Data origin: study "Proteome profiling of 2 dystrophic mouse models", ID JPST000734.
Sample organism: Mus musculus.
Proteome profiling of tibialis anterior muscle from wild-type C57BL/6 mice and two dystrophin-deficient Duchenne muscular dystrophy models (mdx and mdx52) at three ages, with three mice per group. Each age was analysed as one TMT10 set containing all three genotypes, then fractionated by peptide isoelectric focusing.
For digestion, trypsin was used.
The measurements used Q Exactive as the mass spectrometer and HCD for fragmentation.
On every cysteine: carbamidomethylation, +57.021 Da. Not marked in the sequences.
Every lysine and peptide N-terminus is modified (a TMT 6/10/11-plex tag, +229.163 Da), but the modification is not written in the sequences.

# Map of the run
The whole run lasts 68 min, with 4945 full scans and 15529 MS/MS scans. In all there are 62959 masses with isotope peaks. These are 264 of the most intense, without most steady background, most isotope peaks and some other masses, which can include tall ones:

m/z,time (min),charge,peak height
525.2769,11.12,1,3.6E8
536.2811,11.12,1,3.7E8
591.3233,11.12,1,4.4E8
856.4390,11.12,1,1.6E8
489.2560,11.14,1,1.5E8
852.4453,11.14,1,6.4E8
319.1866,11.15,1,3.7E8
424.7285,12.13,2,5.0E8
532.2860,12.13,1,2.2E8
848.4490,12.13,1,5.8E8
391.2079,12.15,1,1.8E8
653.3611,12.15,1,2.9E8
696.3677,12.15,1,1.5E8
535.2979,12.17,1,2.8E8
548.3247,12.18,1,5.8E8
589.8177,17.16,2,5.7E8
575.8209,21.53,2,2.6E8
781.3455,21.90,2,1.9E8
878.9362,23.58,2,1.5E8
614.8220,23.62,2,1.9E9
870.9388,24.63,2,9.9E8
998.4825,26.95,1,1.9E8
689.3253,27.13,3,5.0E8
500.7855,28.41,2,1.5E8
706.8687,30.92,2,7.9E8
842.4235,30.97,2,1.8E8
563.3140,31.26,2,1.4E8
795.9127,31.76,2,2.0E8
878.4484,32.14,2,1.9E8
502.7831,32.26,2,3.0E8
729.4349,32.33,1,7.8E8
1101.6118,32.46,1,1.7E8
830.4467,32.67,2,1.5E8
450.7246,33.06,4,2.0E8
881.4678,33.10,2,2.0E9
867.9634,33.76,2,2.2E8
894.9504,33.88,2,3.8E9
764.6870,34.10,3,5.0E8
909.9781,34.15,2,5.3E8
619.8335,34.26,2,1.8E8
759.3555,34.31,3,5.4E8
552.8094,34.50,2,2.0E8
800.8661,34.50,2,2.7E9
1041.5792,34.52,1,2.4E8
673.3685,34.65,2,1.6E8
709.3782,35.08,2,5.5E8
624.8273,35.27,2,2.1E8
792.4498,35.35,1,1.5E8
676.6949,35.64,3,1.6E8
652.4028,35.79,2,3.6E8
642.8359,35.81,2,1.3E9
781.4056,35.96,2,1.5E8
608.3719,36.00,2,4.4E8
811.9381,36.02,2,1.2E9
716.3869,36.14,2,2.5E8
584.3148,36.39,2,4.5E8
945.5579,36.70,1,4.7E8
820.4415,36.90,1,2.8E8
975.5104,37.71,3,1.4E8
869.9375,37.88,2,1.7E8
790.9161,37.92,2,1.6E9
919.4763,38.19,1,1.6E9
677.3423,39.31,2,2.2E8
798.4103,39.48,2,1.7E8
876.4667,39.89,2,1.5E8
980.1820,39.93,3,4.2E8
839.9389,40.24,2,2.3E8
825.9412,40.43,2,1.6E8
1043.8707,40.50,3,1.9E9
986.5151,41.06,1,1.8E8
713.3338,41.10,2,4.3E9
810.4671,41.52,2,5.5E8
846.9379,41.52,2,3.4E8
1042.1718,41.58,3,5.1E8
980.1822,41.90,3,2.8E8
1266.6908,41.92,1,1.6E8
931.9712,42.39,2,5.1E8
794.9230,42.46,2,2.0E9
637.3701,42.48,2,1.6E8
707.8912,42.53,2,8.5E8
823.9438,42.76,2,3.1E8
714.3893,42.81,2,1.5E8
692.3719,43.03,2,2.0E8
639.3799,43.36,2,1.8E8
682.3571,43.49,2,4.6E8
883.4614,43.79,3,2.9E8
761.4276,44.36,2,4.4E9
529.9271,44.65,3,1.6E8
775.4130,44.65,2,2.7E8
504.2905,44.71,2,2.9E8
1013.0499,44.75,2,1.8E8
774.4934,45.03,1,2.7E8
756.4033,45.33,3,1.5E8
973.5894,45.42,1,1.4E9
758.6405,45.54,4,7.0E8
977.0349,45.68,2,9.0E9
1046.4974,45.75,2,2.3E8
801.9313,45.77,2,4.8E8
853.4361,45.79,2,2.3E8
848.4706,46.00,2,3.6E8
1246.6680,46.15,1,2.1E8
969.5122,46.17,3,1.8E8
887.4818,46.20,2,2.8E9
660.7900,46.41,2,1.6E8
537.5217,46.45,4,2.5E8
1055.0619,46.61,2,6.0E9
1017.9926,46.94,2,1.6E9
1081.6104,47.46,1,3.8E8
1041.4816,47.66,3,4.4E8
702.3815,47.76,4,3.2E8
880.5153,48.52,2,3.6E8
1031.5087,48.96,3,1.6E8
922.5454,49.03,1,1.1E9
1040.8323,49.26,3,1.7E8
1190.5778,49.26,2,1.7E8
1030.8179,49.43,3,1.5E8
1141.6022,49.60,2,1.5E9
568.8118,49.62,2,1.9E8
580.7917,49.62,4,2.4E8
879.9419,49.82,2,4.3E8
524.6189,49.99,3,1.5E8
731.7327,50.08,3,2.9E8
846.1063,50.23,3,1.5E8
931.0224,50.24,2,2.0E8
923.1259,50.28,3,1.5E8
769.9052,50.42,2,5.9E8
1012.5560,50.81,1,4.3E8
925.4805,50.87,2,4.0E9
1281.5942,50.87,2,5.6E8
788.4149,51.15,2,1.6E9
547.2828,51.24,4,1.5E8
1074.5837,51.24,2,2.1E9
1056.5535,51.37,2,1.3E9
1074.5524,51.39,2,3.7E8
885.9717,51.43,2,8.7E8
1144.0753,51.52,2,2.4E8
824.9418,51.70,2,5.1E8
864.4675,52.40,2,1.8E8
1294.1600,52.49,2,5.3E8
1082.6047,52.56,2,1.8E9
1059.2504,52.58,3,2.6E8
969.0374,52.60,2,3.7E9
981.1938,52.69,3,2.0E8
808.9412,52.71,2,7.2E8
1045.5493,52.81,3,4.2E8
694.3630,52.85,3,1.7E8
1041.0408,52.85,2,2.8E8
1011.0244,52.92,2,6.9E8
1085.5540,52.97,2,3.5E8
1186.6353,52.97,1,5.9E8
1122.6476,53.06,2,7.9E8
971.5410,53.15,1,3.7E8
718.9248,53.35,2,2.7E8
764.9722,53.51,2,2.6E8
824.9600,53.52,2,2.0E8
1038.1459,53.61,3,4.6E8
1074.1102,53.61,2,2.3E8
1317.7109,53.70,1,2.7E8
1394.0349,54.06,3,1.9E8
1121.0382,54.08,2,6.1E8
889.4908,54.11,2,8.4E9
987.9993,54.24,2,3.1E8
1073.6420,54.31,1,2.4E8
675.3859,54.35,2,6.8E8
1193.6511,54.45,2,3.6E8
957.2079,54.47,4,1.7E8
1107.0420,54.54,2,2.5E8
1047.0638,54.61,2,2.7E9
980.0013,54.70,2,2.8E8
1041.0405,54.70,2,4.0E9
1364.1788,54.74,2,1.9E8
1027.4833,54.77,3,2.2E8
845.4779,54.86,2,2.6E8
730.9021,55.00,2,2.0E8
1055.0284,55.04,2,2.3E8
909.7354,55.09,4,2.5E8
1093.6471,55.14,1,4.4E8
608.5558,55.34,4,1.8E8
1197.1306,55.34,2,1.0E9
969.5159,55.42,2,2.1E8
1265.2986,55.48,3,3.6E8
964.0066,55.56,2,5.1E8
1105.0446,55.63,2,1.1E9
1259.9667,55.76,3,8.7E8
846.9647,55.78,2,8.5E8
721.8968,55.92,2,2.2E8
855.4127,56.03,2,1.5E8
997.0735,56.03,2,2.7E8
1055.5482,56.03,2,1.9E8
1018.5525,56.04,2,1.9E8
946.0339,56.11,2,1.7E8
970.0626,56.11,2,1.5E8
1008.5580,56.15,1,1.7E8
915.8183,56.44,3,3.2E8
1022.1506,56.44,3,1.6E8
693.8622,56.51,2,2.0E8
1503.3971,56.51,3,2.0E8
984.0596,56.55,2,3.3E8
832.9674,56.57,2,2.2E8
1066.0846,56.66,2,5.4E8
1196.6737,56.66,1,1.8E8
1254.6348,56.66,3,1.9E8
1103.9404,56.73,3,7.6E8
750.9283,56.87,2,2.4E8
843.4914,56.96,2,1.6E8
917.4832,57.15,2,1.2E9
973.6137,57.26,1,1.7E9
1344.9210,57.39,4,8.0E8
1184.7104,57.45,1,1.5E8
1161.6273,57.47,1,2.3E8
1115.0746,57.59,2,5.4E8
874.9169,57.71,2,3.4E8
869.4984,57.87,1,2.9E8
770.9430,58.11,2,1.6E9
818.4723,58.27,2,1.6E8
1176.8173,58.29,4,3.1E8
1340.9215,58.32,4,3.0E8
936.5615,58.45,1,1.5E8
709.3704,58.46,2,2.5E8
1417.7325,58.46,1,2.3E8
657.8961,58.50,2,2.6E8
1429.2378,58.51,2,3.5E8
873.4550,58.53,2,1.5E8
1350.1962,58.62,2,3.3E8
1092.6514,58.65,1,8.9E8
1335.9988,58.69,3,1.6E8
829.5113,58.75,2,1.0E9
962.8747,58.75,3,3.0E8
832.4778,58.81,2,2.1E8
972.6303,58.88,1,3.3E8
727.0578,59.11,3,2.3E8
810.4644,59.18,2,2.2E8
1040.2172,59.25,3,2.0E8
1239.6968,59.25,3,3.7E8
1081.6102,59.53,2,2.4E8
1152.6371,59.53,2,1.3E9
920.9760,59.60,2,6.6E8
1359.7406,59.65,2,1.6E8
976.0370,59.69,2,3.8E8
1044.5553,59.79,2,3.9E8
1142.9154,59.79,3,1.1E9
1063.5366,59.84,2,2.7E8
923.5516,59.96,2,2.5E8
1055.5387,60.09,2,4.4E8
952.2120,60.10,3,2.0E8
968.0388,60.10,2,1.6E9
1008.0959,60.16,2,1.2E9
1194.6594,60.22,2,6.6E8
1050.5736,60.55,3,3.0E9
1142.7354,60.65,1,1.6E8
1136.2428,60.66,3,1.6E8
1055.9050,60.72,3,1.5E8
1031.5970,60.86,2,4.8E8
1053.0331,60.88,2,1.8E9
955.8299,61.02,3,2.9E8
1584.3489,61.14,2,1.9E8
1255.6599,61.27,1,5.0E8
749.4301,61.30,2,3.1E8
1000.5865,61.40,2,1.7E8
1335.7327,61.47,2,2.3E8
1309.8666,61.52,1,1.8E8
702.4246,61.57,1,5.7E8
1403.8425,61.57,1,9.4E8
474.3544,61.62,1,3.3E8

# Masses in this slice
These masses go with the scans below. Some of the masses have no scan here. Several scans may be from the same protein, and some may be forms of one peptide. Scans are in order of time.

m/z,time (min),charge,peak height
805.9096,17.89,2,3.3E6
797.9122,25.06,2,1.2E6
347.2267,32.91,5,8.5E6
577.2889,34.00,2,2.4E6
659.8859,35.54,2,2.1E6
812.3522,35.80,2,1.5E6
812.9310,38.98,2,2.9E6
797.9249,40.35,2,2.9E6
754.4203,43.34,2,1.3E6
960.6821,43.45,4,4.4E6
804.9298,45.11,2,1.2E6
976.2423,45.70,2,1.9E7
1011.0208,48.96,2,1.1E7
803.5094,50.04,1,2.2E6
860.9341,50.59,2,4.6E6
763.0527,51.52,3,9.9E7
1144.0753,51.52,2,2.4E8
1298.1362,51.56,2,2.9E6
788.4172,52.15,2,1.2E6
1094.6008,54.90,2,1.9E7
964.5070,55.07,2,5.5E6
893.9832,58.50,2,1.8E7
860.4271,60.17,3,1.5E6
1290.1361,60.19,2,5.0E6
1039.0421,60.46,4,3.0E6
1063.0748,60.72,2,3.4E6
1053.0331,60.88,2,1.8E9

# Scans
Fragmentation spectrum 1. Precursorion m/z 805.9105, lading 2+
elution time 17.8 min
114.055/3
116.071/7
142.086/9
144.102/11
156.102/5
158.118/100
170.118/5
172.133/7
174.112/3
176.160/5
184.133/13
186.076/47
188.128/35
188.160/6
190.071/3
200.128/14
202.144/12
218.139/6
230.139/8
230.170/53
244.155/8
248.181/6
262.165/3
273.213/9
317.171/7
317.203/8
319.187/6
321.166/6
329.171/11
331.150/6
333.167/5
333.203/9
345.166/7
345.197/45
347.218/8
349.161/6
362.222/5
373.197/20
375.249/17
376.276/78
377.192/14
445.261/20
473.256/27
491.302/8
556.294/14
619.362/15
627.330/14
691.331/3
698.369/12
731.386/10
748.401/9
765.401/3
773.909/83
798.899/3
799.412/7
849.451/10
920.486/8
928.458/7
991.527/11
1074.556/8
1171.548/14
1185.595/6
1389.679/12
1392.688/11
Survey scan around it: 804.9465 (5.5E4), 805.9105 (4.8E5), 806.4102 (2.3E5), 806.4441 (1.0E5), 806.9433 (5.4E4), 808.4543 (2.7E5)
ID: DQM[Oxidation]AATEQDK
How sure: 0.99
Ions assigned:
376.276  y(1)
491.302  y(2)
619.362  y(3)
748.401  y(4)
849.451  y(5)
920.486  y(6)
991.527  y(7)
345.197  b(1)
473.256  b(2)
691.331  b(4)
1074.556  y(8)-CH4SO
556.294  b(3)-CH4SO
627.330  b(4)-CH4SO
698.369  b(5)-CH4SO
799.412  b(6)-CH4SO
928.458  b(7)-CH4SO
1171.548  b(9)-CH4SO
317.203  a(1)
445.261  a(2)
773.909  parent-CH4SO++
230.170  cleaved tag

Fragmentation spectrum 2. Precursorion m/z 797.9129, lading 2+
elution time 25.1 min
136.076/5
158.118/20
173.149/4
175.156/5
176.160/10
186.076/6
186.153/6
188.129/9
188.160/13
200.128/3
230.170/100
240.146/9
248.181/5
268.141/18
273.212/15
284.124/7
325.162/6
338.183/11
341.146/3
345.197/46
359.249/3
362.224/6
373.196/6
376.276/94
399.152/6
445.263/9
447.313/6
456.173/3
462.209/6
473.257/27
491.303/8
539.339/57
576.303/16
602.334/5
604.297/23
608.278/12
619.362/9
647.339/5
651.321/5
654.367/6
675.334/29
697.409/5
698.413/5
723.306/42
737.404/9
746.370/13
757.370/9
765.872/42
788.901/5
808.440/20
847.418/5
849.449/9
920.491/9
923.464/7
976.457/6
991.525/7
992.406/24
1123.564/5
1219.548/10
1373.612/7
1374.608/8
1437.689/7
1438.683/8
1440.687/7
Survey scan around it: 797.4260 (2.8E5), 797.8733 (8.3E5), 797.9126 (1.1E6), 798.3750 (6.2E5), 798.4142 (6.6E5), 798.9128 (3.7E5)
Against scan 1, the neutral mass is about 16.00 Da lighter. Shared peaks include scan 1's b(1), b(2), y(1), y(2), y(3), y(5), y(6) and y(7). Shifted by that mass: scan 1's b(4) to 675.334.
ID: DQMAATEQDK
How sure: 0.99
Ions assigned:
376.276  y(1)
491.303  y(2)
619.362  y(3)
849.449  y(5)
920.491  y(6)
991.525  y(7)
345.197  b(1)
473.257  b(2)
604.297  b(3)
675.334  b(4)
746.370  b(5)
847.418  b(6)
976.457  b(7)
1219.548  b(9)
359.249  y(1)-NH3
602.334  y(3)-NH3
445.263  a(2)
576.303  a(3)
647.339  a(4)
788.901  parent-H2O++
230.170  cleaved tag

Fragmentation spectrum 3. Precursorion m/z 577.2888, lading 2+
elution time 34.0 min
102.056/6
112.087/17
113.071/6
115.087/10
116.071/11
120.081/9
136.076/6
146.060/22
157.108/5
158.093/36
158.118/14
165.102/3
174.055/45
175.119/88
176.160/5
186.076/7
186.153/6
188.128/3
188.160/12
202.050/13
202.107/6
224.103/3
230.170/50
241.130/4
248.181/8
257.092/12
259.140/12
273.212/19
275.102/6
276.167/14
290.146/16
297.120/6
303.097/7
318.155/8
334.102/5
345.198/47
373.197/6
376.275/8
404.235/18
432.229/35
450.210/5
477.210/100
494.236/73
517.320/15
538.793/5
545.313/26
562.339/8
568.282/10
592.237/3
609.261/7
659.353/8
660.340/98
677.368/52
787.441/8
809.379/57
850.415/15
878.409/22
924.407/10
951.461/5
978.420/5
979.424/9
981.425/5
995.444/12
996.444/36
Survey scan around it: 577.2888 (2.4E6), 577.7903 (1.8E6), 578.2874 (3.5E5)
ID: DSLDW[Dioxidation]TR
How sure: 0.90
Ions assigned:
175.119  y(1)
276.167  y(2)
494.236  y(3)
609.261  y(4)
809.379  y(6)
345.198  b(1)
432.229  b(2)
545.313  b(3)
660.340  b(4)
878.409  b(5)
157.108  y(1)-H2O
158.093  y(1)-NH3
259.140  y(2)-NH3
477.210  y(3)-NH3
592.237  y(4)-NH3
404.235  a(2)
517.320  a(3)
850.415  a(5)
568.282  parent-H2O++
334.102  int DW[Dioxidation]
112.087  imm. R-NH3
230.170  cleaved tag

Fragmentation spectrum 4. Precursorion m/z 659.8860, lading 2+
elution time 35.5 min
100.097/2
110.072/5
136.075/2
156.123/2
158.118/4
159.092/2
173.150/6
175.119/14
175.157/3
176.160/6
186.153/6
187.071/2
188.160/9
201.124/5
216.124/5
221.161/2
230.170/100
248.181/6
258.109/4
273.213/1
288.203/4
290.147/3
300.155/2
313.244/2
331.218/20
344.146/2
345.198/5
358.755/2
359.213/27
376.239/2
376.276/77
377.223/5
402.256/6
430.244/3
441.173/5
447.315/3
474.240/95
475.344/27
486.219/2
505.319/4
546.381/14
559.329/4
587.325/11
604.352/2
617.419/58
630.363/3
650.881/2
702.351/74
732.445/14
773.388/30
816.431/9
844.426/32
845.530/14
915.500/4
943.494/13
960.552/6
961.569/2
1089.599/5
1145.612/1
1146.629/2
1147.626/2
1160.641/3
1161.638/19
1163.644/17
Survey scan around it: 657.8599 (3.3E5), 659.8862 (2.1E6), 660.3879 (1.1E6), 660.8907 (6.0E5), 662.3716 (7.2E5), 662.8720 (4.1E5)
ID: EDIDAAVK
How sure: 0.99
Ions assigned:
376.276  y(1)
475.344  y(2)
546.381  y(3)
617.419  y(4)
732.445  y(5)
845.530  y(6)
960.552  y(7)
359.213  b(1)
474.240  b(2)
587.325  b(3)
702.351  b(4)
773.388  b(5)
844.426  b(6)
943.494  b(7)
331.218  a(1)
559.329  a(3)
816.431  a(6)
915.500  a(7)
650.881  parent-H2O++
187.071  int DA
258.109  int DAA
300.155  int IDA
344.146  int DID
230.170  cleaved tag

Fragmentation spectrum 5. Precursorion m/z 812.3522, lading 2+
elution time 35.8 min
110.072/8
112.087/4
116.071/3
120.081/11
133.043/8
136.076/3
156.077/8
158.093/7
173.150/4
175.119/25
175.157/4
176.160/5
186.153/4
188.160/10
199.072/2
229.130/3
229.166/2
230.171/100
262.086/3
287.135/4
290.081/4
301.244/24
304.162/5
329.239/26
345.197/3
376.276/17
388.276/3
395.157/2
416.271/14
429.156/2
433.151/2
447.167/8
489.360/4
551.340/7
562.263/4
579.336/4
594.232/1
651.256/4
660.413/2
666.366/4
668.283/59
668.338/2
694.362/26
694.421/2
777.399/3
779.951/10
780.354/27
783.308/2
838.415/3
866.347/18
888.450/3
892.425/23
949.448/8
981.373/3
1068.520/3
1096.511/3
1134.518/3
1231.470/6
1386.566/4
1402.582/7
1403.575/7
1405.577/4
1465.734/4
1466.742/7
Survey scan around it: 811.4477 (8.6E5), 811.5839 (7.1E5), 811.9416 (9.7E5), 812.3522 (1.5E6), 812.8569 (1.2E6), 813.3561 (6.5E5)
ID: VSYDM[Oxidation]DGFCER
How sure: 0.99
Ions assigned:
175.119  y(1)
304.162  y(2)
668.283  y(5)
783.308  y(6)
329.239  b(1)
416.271  b(2)
579.336  b(3)
694.362  b(4)
158.093  y(1)-NH3
287.135  y(2)-NH3
447.167  y(3)-NH3
594.232  y(4)-NH3
651.256  y(5)-NH3
866.347  y(7)-CH4SO
981.373  y(8)-CH4SO
1231.470  y(10)-CH4SO
777.399  b(5)-CH4SO
892.425  b(6)-CH4SO
949.448  b(7)-CH4SO
1096.511  b(8)-CH4SO
301.244  a(1)
388.276  a(2)
551.340  a(3)
666.366  a(4)
780.354  parent-CH4SO++
112.087  imm. R-NH3
120.081  imm. F
133.043  imm. C(cam)
136.076  imm. Y
230.171  cleaved tag

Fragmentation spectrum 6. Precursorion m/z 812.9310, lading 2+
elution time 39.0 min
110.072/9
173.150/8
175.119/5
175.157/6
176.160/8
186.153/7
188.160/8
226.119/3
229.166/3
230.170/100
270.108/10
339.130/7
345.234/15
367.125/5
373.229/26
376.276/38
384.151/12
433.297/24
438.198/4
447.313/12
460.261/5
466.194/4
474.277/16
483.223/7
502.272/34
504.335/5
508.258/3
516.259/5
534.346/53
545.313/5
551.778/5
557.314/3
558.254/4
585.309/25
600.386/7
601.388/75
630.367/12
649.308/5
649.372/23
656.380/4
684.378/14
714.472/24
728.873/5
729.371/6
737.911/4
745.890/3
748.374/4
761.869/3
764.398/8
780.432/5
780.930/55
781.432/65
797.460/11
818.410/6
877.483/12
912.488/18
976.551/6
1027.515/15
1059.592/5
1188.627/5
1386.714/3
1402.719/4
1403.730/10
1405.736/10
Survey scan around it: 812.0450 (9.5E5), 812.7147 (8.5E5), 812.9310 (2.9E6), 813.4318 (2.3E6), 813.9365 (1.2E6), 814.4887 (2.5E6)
ID: E[Methyl]EM[Oxidation]VLDDSAK
How sure: 0.90
Ions assigned:
376.276  y(1)
447.313  y(2)
534.346  y(3)
649.372  y(4)
764.398  y(5)
877.483  y(6)
976.551  y(7)
373.229  b(1)
502.272  b(2)
649.308  b(3)
748.374  b(4)
1059.592  y(8)-CH4SO
1188.627  y(9)-CH4SO
585.309  b(3)-CH4SO
684.378  b(4)-CH4SO
797.460  b(5)-CH4SO
912.488  b(6)-CH4SO
1027.515  b(7)-CH4SO
345.234  a(1)
474.277  a(2)
780.930  parent-CH4SO++
230.170  cleaved tag
781.432  parent-CH4SO++ M+1

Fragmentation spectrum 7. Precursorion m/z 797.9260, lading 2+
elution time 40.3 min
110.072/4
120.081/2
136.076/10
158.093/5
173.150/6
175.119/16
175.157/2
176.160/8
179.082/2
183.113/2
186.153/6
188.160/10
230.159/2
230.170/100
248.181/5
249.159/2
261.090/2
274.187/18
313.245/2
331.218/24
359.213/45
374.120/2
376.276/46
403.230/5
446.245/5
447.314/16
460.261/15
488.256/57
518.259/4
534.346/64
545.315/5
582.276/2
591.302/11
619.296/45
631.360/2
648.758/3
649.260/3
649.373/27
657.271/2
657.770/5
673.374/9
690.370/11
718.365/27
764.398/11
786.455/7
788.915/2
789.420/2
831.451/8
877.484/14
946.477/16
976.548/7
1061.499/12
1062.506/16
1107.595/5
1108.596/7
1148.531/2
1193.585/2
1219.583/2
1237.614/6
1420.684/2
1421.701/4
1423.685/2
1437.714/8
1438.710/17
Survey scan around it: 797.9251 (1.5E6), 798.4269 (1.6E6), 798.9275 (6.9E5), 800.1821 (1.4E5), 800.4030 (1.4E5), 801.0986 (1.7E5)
Relative to scan 6, this peptide measures about 30.01 Da lighter. Shared peaks include scan 6's y(1), y(2), y(3), y(4), y(5), y(6) and y(7). Moved by the same mass: that scan's b(3) to 619.296, b(4) to 718.365.
ID: EEMVLDDSAK
How sure: 0.99
Ions assigned:
376.276  y(1)
447.314  y(2)
534.346  y(3)
649.373  y(4)
764.398  y(5)
877.484  y(6)
976.548  y(7)
1107.595  y(8)
359.213  b(1)
488.256  b(2)
619.296  b(3)
718.365  b(4)
831.451  b(5)
946.477  b(6)
1061.499  b(7)
1148.531  b(8)
1219.583  b(9)
631.360  y(4)-H2O
331.218  a(1)
460.261  a(2)
591.302  a(3)
690.370  a(4)
788.915  parent-H2O++
261.090  int EM
230.170  cleaved tag
789.420  parent-H2O++ M+1
1108.596  y(8) M+1
Probably mixed in: ESVQLYEDEVR (2+), giving y(1) 175.119, y(2) 274.187, y(3) 403.230, b(2) 446.245, y(4) 518.259, b(3) 545.315, b(4) 673.374, b(5) 786.455, b(8) 1193.585, y(10) 1237.614, b(10) 1421.701

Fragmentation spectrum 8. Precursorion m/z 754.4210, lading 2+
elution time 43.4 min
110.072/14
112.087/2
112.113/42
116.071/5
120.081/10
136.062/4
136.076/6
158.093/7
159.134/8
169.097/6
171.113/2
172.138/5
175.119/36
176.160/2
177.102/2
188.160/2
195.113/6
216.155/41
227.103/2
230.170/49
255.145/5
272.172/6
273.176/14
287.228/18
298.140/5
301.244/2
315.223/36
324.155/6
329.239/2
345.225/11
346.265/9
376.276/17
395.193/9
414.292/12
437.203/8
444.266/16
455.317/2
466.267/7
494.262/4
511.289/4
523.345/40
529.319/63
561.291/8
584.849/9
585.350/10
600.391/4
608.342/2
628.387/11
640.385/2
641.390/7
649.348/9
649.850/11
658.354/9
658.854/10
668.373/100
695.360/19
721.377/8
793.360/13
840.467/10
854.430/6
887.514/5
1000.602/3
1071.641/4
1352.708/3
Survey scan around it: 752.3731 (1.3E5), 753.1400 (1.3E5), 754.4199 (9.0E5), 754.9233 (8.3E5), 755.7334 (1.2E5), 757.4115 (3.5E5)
ID: unknown

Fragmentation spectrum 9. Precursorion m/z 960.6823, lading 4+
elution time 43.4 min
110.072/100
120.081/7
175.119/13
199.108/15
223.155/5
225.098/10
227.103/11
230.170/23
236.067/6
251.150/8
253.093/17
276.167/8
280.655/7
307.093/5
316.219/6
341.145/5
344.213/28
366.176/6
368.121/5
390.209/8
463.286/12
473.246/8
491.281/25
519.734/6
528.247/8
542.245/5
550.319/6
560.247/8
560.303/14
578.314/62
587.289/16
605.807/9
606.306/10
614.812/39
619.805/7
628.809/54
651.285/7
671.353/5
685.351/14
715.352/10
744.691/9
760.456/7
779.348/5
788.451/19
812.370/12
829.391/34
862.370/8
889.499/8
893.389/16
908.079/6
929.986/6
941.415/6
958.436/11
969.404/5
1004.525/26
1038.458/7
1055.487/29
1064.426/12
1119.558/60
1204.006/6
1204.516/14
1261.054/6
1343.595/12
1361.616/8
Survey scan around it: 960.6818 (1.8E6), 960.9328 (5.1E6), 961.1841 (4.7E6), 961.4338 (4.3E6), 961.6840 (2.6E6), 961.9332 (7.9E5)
ID: NFSPLTDDHLFQADREN[Deamidated]SDSSNPENQNM[Oxidation]NTR
How sure: 0.50
Close rivals: NFSPLTDDHLFQADRENSDSSN[Deamidated]PENQNM[Oxidation]NTR 0.20; NFSPLTDDHLFQ[Deamidated]ADRENSDSSNPENQNM[Oxidation]NTR 0.15; NFSPLTDDHLFQADRENSDSSNPENQNM[Oxidation]NTR isolated at M+1 0.05
Ions assigned for the first candidate:
175.119  y(1)
276.167  y(2)
390.209  y(3)
651.285  y(5)
779.348  y(6)
893.389  y(7)
560.247  y(9)++
344.213  b(1)
491.281  b(2)
578.314  b(3)
788.451  b(5)
889.499  b(6)
1004.525  b(7)
1119.558  b(8)
628.809  b(9)++
685.351  b(10)++
473.246  y(4)-CH4SO
587.289  y(5)-CH4SO
715.352  y(6)-CH4SO
829.391  y(7)-CH4SO
958.436  y(8)-CH4SO
1055.487  y(9)-CH4SO
528.247  y(9)-CH4SO++
1343.595  y(12)-CH4SO
560.303  b(3)-H2O
619.805  b(9)-H2O++
316.219  a(1)
463.286  a(2)
550.319  a(3)
760.456  a(5)
199.108  int PE-CO
223.155  int HL-CO
225.098  int DH-CO
227.103  int PE
251.150  int HL
253.093  int DH
341.145  int NPE
366.176  int DHL
368.121  int DDH
542.245  int PLTDD
110.072  imm. H
120.081  imm. F
230.170  cleaved tag

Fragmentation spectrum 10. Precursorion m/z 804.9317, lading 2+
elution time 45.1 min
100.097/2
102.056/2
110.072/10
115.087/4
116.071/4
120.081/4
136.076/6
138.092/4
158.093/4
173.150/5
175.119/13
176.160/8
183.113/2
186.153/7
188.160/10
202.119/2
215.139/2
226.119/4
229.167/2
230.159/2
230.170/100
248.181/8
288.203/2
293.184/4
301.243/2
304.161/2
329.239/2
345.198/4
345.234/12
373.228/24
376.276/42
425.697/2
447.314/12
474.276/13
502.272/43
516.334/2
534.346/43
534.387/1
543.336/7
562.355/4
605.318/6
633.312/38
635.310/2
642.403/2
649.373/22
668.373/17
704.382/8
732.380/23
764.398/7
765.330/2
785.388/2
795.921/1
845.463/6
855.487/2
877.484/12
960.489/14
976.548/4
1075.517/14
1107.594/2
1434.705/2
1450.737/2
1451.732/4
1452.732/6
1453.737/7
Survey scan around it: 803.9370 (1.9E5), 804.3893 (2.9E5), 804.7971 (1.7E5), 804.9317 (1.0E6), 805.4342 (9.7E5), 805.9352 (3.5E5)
Relative to scan 7, this peptide measures about 14.01 Da heavier. Shared peaks include that scan's y(1), y(2), y(3), y(4), y(5), y(6), y(7) and y(8). Shifted by that mass: scan 7's b(1) to 373.228, b(2) to 502.272, b(3) to 633.312, b(4) to 732.380, b(5) to 845.463.
ID: E[Methyl]EMVLDDSAK
How sure: 0.90
Ions assigned:
376.276  y(1)
447.314  y(2)
534.346  y(3)
649.373  y(4)
764.398  y(5)
877.484  y(6)
976.548  y(7)
1107.594  y(8)
373.228  b(1)
502.272  b(2)
633.312  b(3)
732.380  b(4)
845.463  b(5)
960.489  b(6)
1075.517  b(7)
516.334  y(3)-H2O
345.234  a(1)
474.276  a(2)
605.318  a(3)
704.382  a(4)
795.921  parent-H2O++
102.056  imm. E
230.170  cleaved tag

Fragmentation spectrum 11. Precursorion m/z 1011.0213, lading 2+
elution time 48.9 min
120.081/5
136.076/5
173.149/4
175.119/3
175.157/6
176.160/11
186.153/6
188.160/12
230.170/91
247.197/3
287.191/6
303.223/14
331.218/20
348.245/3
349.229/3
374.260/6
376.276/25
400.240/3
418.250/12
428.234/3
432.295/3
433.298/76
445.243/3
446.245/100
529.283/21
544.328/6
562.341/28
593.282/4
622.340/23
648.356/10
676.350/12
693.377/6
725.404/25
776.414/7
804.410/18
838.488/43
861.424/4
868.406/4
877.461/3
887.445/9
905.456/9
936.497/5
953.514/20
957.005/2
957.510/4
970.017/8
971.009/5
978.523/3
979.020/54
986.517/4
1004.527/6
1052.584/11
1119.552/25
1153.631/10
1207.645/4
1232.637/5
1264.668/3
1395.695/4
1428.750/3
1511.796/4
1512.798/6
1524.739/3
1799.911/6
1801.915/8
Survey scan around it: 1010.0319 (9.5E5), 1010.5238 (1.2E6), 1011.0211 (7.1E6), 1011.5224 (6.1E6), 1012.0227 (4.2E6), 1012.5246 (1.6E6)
ID: TDM[Oxidation]FQTVDLYEGK
How sure: 0.99
Ions assigned:
376.276  y(1)
433.298  y(2)
562.341  y(3)
725.404  y(4)
838.488  y(5)
953.514  y(6)
1052.584  y(7)
1153.631  y(8)
1428.750  y(10)
331.218  b(1)
446.245  b(2)
593.282  b(3)
868.406  b(5)
544.328  y(3)-H2O
936.497  y(6)-NH3
1264.668  y(9)-NH3
1511.796  y(11)-CH4SO
428.234  b(2)-H2O
529.283  b(3)-CH4SO
676.350  b(4)-CH4SO
804.410  b(5)-CH4SO
905.456  b(6)-CH4SO
1004.527  b(7)-CH4SO
1119.552  b(8)-CH4SO
1232.637  b(9)-CH4SO
1395.695  b(10)-CH4SO
1524.739  b(11)-CH4SO
303.223  a(1)
418.250  a(2)
979.020  parent-CH4SO++
120.081  imm. F
136.076  imm. Y
230.170  cleaved tag
1512.798  y(11)-CH4SO M+1

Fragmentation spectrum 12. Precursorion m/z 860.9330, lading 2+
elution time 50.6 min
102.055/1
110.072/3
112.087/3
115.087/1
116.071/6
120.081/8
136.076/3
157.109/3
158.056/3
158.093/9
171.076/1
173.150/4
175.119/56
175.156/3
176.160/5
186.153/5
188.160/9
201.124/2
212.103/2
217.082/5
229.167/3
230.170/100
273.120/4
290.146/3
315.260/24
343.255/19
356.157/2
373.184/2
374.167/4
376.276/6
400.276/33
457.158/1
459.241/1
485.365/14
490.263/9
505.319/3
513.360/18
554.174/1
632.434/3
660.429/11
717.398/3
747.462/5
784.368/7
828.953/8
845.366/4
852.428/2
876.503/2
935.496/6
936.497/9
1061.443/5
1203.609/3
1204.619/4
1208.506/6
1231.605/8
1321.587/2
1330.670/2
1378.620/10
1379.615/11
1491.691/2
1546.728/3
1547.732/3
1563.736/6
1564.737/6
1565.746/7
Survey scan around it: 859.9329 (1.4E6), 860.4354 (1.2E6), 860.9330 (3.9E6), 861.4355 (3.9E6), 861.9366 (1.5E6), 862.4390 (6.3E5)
ID: IGIFSEN[Ammonia-loss]EEVTDR
How sure: 0.70
Ions assigned:
175.119  y(1)
290.146  y(2)
490.263  y(4)
845.366  y(7)
1061.443  y(9)
1208.506  y(10)
1321.587  y(11)
1378.620  y(12)
343.255  b(1)
400.276  b(2)
513.360  b(3)
660.429  b(4)
747.462  b(5)
876.503  b(6)
1231.605  b(9)
1330.670  b(10)
157.109  y(1)-H2O
158.093  y(1)-NH3
273.120  y(2)-NH3
373.184  y(3)-H2O
374.167  y(3)-NH3
315.260  a(1)
485.365  a(3)
632.434  a(4)
1203.609  a(9)
852.428  parent-NH3++
201.124  int VT
217.082  int SE
102.055  imm. E
112.087  imm. R-NH3
120.081  imm. F
230.170  cleaved tag
1204.619  a(9) M+1
1379.615  y(12) M+1

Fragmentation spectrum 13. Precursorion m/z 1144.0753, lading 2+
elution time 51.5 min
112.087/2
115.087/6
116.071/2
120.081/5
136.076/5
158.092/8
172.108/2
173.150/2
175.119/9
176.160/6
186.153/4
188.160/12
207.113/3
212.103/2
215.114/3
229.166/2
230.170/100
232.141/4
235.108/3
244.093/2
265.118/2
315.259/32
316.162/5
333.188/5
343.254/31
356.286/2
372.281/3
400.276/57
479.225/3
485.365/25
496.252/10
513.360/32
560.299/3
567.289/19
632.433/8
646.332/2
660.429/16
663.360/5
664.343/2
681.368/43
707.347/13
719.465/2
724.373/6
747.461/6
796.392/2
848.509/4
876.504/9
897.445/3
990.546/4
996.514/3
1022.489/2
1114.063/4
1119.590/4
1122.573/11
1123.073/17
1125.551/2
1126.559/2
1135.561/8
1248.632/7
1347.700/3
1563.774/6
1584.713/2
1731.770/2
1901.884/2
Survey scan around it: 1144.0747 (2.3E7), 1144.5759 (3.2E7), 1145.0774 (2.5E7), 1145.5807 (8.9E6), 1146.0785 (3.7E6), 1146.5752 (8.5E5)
ID: IGIFSENEEVTDRAYTGR isolated at M+1
How sure: 0.90
Ions assigned:
175.119  y(1)
232.141  y(2)
333.188  y(3)
496.252  y(4)
567.289  y(5)
343.254  b(1)
400.276  b(2)
513.360  b(3)
660.429  b(4)
747.461  b(5)
876.504  b(6)
990.546  b(7)
1119.590  b(8)
1248.632  b(9)
1347.700  b(10)
1563.774  b(12)
158.092  y(1)-NH3
215.114  y(2)-NH3
316.162  y(3)-NH3
479.225  y(4)-NH3
315.259  a(1)
372.281  a(2)
485.365  a(3)
632.433  a(4)
719.465  a(5)
848.509  a(6)
207.113  int FS-CO
235.108  int FS
244.093  int EN
265.118  int YT
112.087  imm. R-NH3
120.081  imm. F
136.076  imm. Y
230.170  cleaved tag

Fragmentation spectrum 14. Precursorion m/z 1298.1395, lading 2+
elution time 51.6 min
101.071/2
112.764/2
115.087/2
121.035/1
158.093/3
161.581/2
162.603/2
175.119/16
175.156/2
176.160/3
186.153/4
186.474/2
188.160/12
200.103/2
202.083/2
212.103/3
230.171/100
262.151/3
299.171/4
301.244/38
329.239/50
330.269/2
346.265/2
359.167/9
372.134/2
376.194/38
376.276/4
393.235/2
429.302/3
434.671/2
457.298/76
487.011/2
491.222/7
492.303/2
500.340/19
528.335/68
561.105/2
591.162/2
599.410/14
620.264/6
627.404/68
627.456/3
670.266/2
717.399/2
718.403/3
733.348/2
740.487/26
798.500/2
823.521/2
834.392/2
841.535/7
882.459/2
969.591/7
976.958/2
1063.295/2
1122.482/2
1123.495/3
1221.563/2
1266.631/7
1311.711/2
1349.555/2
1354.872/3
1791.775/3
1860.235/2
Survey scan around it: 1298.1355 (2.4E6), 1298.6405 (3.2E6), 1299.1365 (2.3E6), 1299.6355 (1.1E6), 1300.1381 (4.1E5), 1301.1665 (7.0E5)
ID: VQAVITQM[Oxidation]EEVCQTIEDNSR
How sure: 0.99
Ions assigned:
175.119  y(1)
262.151  y(2)
376.194  y(3)
491.222  y(4)
620.264  y(5)
733.348  y(6)
834.392  y(7)
1122.482  y(9)
1221.563  y(10)
329.239  b(1)
457.298  b(2)
528.335  b(3)
627.404  b(4)
740.487  b(5)
841.535  b(6)
969.591  b(7)
158.093  y(1)-NH3
359.167  y(3)-NH3
1791.775  y(15)-CH4SO
823.521  b(6)-H2O
301.244  a(1)
429.302  a(2)
500.340  a(3)
599.410  a(4)
200.103  int QA
202.083  int NS
299.171  int QAV
101.071  imm. Q
230.171  cleaved tag

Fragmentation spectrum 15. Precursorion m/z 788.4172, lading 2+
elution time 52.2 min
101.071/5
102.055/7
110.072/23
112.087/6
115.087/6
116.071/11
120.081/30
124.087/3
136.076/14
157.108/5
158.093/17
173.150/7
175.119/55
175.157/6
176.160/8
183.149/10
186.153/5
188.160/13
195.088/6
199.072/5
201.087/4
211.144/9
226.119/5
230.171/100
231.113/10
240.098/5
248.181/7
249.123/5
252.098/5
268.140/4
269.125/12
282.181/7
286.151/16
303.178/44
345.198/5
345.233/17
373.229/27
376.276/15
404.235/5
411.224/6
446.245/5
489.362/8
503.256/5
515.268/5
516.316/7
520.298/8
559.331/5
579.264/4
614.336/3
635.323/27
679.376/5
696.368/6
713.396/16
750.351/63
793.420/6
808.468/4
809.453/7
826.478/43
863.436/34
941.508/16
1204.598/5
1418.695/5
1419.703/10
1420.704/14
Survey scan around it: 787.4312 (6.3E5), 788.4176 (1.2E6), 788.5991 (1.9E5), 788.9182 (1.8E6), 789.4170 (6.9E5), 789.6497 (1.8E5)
ID: E[Methyl]FDDLPLAEQR
How sure: 0.90
Ions assigned:
175.119  y(1)
303.178  y(2)
503.256  y(4)
713.396  y(6)
826.478  y(7)
941.508  y(8)
373.229  b(1)
520.298  b(2)
635.323  b(3)
750.351  b(4)
863.436  b(5)
157.108  y(1)-H2O
158.093  y(1)-NH3
286.151  y(2)-NH3
696.368  y(6)-NH3
808.468  y(7)-H2O
809.453  y(7)-NH3
345.233  a(1)
183.149  int LP-CO
201.087  int AE
211.144  int LP
282.181  int PLA
411.224  int PLAE
101.071  imm. Q
102.055  imm. E
112.087  imm. R-NH3
120.081  imm. F
230.171  cleaved tag

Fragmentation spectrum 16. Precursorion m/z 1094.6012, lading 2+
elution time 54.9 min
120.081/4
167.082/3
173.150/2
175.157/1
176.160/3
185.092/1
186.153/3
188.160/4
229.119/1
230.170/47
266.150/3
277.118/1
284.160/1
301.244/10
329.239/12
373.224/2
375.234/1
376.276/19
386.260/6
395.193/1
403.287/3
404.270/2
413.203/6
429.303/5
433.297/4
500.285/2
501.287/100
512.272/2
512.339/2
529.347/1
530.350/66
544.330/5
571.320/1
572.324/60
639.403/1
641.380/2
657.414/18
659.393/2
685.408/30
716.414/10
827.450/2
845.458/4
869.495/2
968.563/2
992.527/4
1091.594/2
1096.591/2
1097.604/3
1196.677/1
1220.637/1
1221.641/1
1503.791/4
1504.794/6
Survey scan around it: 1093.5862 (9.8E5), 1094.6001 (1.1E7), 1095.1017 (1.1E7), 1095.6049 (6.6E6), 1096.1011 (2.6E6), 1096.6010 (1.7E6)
ID: VGDAIPSVEVFEGEPGK
How sure: 0.99
Ions assigned:
376.276  y(1)
433.297  y(2)
530.350  y(3)
659.393  y(4)
716.414  y(5)
845.458  y(6)
992.527  y(7)
1091.594  y(8)
1220.637  y(9)
1503.791  y(12)
329.239  b(1)
386.260  b(2)
501.287  b(3)
572.324  b(4)
685.408  b(5)
869.495  b(7)
968.563  b(8)
1097.604  b(9)
1196.677  b(10)
512.339  y(3)-H2O
641.380  y(4)-H2O
827.450  y(6)-H2O
301.244  a(1)
544.330  a(4)
657.414  a(5)
167.082  int PS-H2O
185.092  int PS
229.119  int VE
266.150  int PSV-H2O
277.118  int FE
284.160  int PSV
413.203  int PSVE
512.272  int PSVEV
120.081  imm. F
230.170  cleaved tag
1221.641  y(9) M+1
1504.794  y(12) M+1

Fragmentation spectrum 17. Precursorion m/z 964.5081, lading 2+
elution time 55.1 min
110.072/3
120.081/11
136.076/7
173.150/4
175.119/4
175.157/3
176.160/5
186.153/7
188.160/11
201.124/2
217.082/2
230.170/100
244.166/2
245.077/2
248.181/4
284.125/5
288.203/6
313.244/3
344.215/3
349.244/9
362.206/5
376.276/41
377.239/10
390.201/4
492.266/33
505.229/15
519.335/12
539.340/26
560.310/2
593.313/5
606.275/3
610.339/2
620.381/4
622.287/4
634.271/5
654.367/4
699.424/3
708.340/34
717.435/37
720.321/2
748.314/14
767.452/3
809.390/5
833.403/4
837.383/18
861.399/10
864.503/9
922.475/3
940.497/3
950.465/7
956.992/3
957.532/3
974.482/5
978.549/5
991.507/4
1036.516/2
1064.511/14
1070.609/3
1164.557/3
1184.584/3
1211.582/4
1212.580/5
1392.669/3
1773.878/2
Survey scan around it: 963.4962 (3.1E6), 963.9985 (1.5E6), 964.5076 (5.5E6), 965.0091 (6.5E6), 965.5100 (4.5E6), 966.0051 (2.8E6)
ID: FDTDELNFPTE[Methyl]K
How sure: 0.90
Ions assigned:
376.276  y(1)
519.335  y(2)
620.381  y(3)
717.435  y(4)
864.503  y(5)
978.549  y(6)
377.239  b(1)
492.266  b(2)
593.313  b(3)
708.340  b(4)
837.383  b(5)
950.465  b(6)
1064.511  b(7)
1211.582  b(8)
699.424  y(4)-H2O
349.244  a(1)
809.390  a(5)
922.475  a(6)
1036.516  a(7)
217.082  int DT
245.077  int DE
120.081  imm. F
230.170  cleaved tag
1212.580  b(8) M+1

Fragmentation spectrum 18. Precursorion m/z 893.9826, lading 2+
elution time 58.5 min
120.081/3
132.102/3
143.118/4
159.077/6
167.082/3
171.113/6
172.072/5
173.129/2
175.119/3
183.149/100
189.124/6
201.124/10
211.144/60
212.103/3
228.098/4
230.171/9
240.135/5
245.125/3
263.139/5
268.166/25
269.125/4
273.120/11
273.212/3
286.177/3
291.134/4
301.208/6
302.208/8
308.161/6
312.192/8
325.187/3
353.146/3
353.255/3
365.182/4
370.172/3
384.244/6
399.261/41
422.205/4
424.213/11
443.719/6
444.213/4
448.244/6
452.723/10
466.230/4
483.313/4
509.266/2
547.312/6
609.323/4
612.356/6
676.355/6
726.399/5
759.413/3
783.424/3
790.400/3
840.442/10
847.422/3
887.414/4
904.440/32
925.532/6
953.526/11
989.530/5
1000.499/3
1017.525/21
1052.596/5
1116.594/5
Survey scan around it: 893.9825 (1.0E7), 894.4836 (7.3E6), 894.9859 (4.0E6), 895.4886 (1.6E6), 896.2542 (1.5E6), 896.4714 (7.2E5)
ID: AM[Oxidation]VENGGLVTGNPLGI
How sure: 0.99
Ions assigned:
132.102  y(1)
189.124  y(2)
302.208  y(3)
399.261  y(4)
301.208  b(1)
448.244  b(2)
547.312  b(3)
676.355  b(4)
790.400  b(5)
847.422  b(6)
904.440  b(7)
1017.525  b(8)
1116.594  b(9)
171.113  y(2)-H2O
384.244  b(2)-CH4SO
483.313  b(3)-CH4SO
612.356  b(4)-CH4SO
726.399  b(5)-CH4SO
783.424  b(6)-CH4SO
840.442  b(7)-CH4SO
887.414  b(7)-NH3
953.526  b(8)-CH4SO
1000.499  b(8)-NH3
1052.596  b(9)-CH4SO
273.212  a(1)
989.530  a(8)
268.166  int PLG
269.125  int GNP
273.120  int TGN
325.187  int NPL
370.172  int TGNP
230.171  cleaved tag

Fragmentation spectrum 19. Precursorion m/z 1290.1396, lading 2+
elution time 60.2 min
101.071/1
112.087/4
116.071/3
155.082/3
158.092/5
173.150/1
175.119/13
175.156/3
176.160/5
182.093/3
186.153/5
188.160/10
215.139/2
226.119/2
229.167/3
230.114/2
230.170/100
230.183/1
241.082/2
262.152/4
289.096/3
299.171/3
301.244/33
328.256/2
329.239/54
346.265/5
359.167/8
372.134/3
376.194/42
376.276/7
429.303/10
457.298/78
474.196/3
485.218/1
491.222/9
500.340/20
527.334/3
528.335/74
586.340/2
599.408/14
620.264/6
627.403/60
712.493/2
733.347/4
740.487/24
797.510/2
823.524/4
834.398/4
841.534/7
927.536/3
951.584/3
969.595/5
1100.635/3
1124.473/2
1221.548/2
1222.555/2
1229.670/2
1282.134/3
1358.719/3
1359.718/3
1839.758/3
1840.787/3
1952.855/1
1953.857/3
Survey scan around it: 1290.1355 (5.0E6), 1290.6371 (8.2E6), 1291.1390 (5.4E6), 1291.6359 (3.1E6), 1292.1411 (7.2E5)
Against scan 14, the neutral mass is about 16.00 Da lighter. Shared peaks include that scan's y(1), y(2), y(3), y(4), y(5), y(6), y(7) and y(10).
ID: VQAVITQMEEVCQTIEDNSR
How sure: 0.99
Ions assigned:
175.119  y(1)
262.152  y(2)
376.194  y(3)
491.222  y(4)
620.264  y(5)
733.347  y(6)
834.398  y(7)
1221.548  y(10)
1952.855  y(16)
329.239  b(1)
457.298  b(2)
528.335  b(3)
627.403  b(4)
740.487  b(5)
841.534  b(6)
969.595  b(7)
1100.635  b(8)
1229.670  b(9)
1358.719  b(10)
158.092  y(1)-NH3
359.167  y(3)-NH3
474.196  y(4)-NH3
823.524  b(6)-H2O
951.584  b(7)-H2O
301.244  a(1)
429.303  a(2)
500.340  a(3)
599.408  a(4)
712.493  a(5)
215.139  int IT
230.114  int TQ
289.096  int CQ
299.171  int QAV
101.071  imm. Q
112.087  imm. R-NH3
230.170  cleaved tag
1222.555  y(10) M+1
1359.718  b(10) M+1

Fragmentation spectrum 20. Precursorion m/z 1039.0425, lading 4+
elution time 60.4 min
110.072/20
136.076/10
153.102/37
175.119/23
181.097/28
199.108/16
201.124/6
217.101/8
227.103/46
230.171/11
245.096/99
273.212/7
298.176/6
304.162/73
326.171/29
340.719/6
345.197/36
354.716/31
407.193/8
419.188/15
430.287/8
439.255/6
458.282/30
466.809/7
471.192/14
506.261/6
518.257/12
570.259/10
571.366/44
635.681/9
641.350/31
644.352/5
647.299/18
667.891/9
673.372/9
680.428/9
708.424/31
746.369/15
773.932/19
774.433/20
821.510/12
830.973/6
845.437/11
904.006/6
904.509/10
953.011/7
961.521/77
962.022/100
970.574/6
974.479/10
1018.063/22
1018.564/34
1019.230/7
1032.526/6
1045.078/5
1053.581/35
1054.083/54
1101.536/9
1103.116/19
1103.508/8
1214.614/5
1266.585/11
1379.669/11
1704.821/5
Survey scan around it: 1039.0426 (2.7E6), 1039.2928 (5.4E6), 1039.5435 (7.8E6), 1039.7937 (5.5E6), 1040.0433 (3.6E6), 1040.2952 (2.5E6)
ID: DLLHIGTQARPDLFDLAVPM[Oxidation]PEVLYEEVVEVDER
How sure: 0.99
Ions assigned:
175.119  y(1)
304.162  y(2)
419.188  y(3)
518.257  y(4)
647.299  y(5)
746.369  y(6)
845.437  y(7)
974.479  y(8)
1266.585  y(10)
1379.669  y(11)
1704.821  y(14)
345.197  b(1)
458.282  b(2)
571.366  b(3)
708.424  b(4)
354.716  b(4)++
821.510  b(5)
667.891  b(10)++
773.932  b(12)++
904.006  b(14)++
961.521  b(15)++
641.350  b(15)+++
1018.063  b(16)++
1053.581  b(17)++
1103.116  b(18)++
953.011  b(15)-NH3++
1045.078  b(17)-NH3++
430.287  a(2)
680.428  a(4)
199.108  int PE-CO
217.101  int PM[Oxidation]-CO
227.103  int PE
245.096  int PM[Oxidation]
326.171  int PDL
439.255  int PEVL
471.192  int PM[Oxidation]PE
570.259  int PM[Oxidation]PEV
110.072  imm. H
136.076  imm. Y
230.171  cleaved tag
774.433  b(12)++ M+1
904.509  b(14)++ M+1
962.022  b(15)++ M+1
1018.564  b(16)++ M+1
1054.083  b(17)++ M+1

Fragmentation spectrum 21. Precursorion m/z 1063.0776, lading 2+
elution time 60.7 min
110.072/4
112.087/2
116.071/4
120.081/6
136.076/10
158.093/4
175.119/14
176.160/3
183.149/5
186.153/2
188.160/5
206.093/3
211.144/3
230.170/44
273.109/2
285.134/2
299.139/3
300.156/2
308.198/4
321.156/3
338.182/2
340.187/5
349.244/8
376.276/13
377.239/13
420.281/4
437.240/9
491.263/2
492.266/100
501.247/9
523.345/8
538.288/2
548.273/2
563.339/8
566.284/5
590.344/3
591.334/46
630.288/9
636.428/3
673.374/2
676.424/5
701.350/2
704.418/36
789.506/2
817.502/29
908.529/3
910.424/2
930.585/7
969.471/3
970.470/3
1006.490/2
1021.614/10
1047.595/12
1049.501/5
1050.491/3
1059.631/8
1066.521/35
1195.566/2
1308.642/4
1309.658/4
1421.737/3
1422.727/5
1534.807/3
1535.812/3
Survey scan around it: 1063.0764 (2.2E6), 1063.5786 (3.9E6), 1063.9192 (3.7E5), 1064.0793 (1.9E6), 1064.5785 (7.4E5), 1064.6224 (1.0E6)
ID: FDVILLEPPLEEYYR
How sure: 0.99
Ions assigned:
175.119  y(1)
338.182  y(2)
501.247  y(3)
630.288  y(4)
969.471  y(7)
1066.521  y(8)
1195.566  y(9)
1308.642  y(10)
1421.737  y(11)
1534.807  y(12)
377.239  b(1)
492.266  b(2)
591.334  b(3)
704.418  b(4)
817.502  b(5)
930.585  b(6)
1059.631  b(7)
158.093  y(1)-NH3
321.156  y(2)-NH3
1049.501  y(8)-NH3
349.244  a(1)
563.339  a(3)
676.424  a(4)
789.506  a(5)
183.149  int PL-CO
211.144  int PL
308.198  int PPL
340.187  int LEP
437.240  int LEPP
566.284  int PPLEE
112.087  imm. R-NH3
120.081  imm. F
136.076  imm. Y
230.170  cleaved tag
970.470  y(7) M+1
1535.812  y(12) M+1

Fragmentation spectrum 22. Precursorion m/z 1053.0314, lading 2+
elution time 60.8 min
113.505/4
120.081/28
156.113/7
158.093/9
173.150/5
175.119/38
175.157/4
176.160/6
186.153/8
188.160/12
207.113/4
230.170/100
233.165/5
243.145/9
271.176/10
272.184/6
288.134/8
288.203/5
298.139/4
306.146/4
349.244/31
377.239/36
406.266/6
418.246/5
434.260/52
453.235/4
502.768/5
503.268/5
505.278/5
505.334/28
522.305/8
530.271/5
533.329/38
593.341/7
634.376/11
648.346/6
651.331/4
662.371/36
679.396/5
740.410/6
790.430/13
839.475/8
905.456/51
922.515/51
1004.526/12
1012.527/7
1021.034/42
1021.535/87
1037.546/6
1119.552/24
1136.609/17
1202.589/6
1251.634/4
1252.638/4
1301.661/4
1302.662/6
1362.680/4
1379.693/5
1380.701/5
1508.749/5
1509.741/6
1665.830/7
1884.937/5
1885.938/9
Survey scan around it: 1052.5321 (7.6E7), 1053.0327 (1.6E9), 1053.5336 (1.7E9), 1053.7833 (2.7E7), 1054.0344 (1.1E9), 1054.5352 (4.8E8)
ID: FGVEQDVDM[Oxidation]VFASFIR
How sure: 0.99
Ions assigned:
175.119  y(1)
288.203  y(2)
522.305  y(4)
593.341  y(5)
740.410  y(6)
839.475  y(7)
377.239  b(1)
434.260  b(2)
533.329  b(3)
662.371  b(4)
790.430  b(5)
905.456  b(6)
1004.526  b(7)
1119.552  b(8)
158.093  y(1)-NH3
271.176  y(2)-NH3
418.246  y(3)-NH3
505.278  y(4)-NH3
922.515  y(8)-CH4SO
1037.546  y(9)-CH4SO
1136.609  y(10)-CH4SO
1251.634  y(11)-CH4SO
1379.693  y(12)-CH4SO
1508.749  y(13)-CH4SO
1202.589  b(9)-CH4SO
1301.661  b(10)-CH4SO
349.244  a(1)
406.266  a(2)
505.334  a(3)
634.376  a(4)
1021.034  parent-CH4SO++
288.134  int FAS-H2O
306.146  int FAS
120.081  imm. F
230.170  cleaved tag
1021.535  parent-CH4SO++ M+1
1252.638  y(11)-CH4SO M+1
1302.662  b(10)-CH4SO M+1
1380.701  y(12)-CH4SO M+1
1509.741  y(13)-CH4SO M+1

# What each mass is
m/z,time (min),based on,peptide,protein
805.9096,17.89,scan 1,DQM[Oxidation]AATEQDK,Atp2a1
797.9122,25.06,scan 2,DQMAATEQDK,Atp2a1
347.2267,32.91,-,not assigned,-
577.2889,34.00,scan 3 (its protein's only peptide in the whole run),DSLDW[Dioxidation]TR,Jmjd6 (rests on one peptide)
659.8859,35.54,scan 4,EDIDAAVK,Eprs1
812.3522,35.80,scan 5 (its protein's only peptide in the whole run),VSYDM[Oxidation]DGFCER,Myo1e (rests on one peptide)
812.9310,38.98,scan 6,E[Methyl]EM[Oxidation]VLDDSAK,Atp2a1
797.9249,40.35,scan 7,EEMVLDDSAK,Atp2a1
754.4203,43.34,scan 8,not assigned,-
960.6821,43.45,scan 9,NFSPLTDDHLFQADREN[Deamidated]SDSSNPENQNM[Oxidation]NTR (uncertain),Ppp1r3a
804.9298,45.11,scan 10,E[Methyl]EMVLDDSAK,Atp2a1
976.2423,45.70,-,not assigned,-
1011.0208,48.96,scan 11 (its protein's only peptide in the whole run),TDM[Oxidation]FQTVDLYEGK,Tagln (rests on one peptide)
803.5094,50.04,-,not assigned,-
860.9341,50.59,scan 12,IGIFSEN[Ammonia-loss]EEVTDR (uncertain),"Atp2a1, if the peptide is right"
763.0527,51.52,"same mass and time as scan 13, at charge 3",IGIFSENEEVTDRAYTGR isolated at M+1,Atp2a1
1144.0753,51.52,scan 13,IGIFSENEEVTDRAYTGR isolated at M+1,Atp2a1
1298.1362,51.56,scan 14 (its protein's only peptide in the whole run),VQAVITQM[Oxidation]EEVCQTIEDNSR,Trim54 (rests on one peptide)
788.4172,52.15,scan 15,E[Methyl]FDDLPLAEQR,Atp2a1
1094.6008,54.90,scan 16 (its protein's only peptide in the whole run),VGDAIPSVEVFEGEPGK,Prdx5 (rests on one peptide)
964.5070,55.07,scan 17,FDTDELNFPTE[Methyl]K,Atp1a2
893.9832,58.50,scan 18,AM[Oxidation]VENGGLVTGNPLGI,Acadvl
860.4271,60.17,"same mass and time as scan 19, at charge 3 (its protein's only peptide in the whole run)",VQAVITQMEEVCQTIEDNSR,Trim54 (rests on one peptide)
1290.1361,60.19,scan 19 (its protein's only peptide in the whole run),VQAVITQMEEVCQTIEDNSR,Trim54 (rests on one peptide)
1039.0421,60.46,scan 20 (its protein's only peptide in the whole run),DLLHIGTQARPDLFDLAVPM[Oxidation]PEVLYEEVVEVDER,Oplah (rests on one peptide)
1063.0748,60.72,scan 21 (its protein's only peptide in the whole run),FDVILLEPPLEEYYR,Mettl14 (rests on one peptide)
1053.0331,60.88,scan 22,FGVEQDVDM[Oxidation]VFASFIR,Pkm

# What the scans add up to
- Scans 1, 2, 6, 7, 10, 13 and 15: 4 peptides of Sarcoplasmic/endoplasmic reticulum calcium ATPase 1 (Atp2a1, Q8R429). These scans cover residues 237-246, 574-583 and 639-667 of its 994 residues. Scan 12 may belong here too.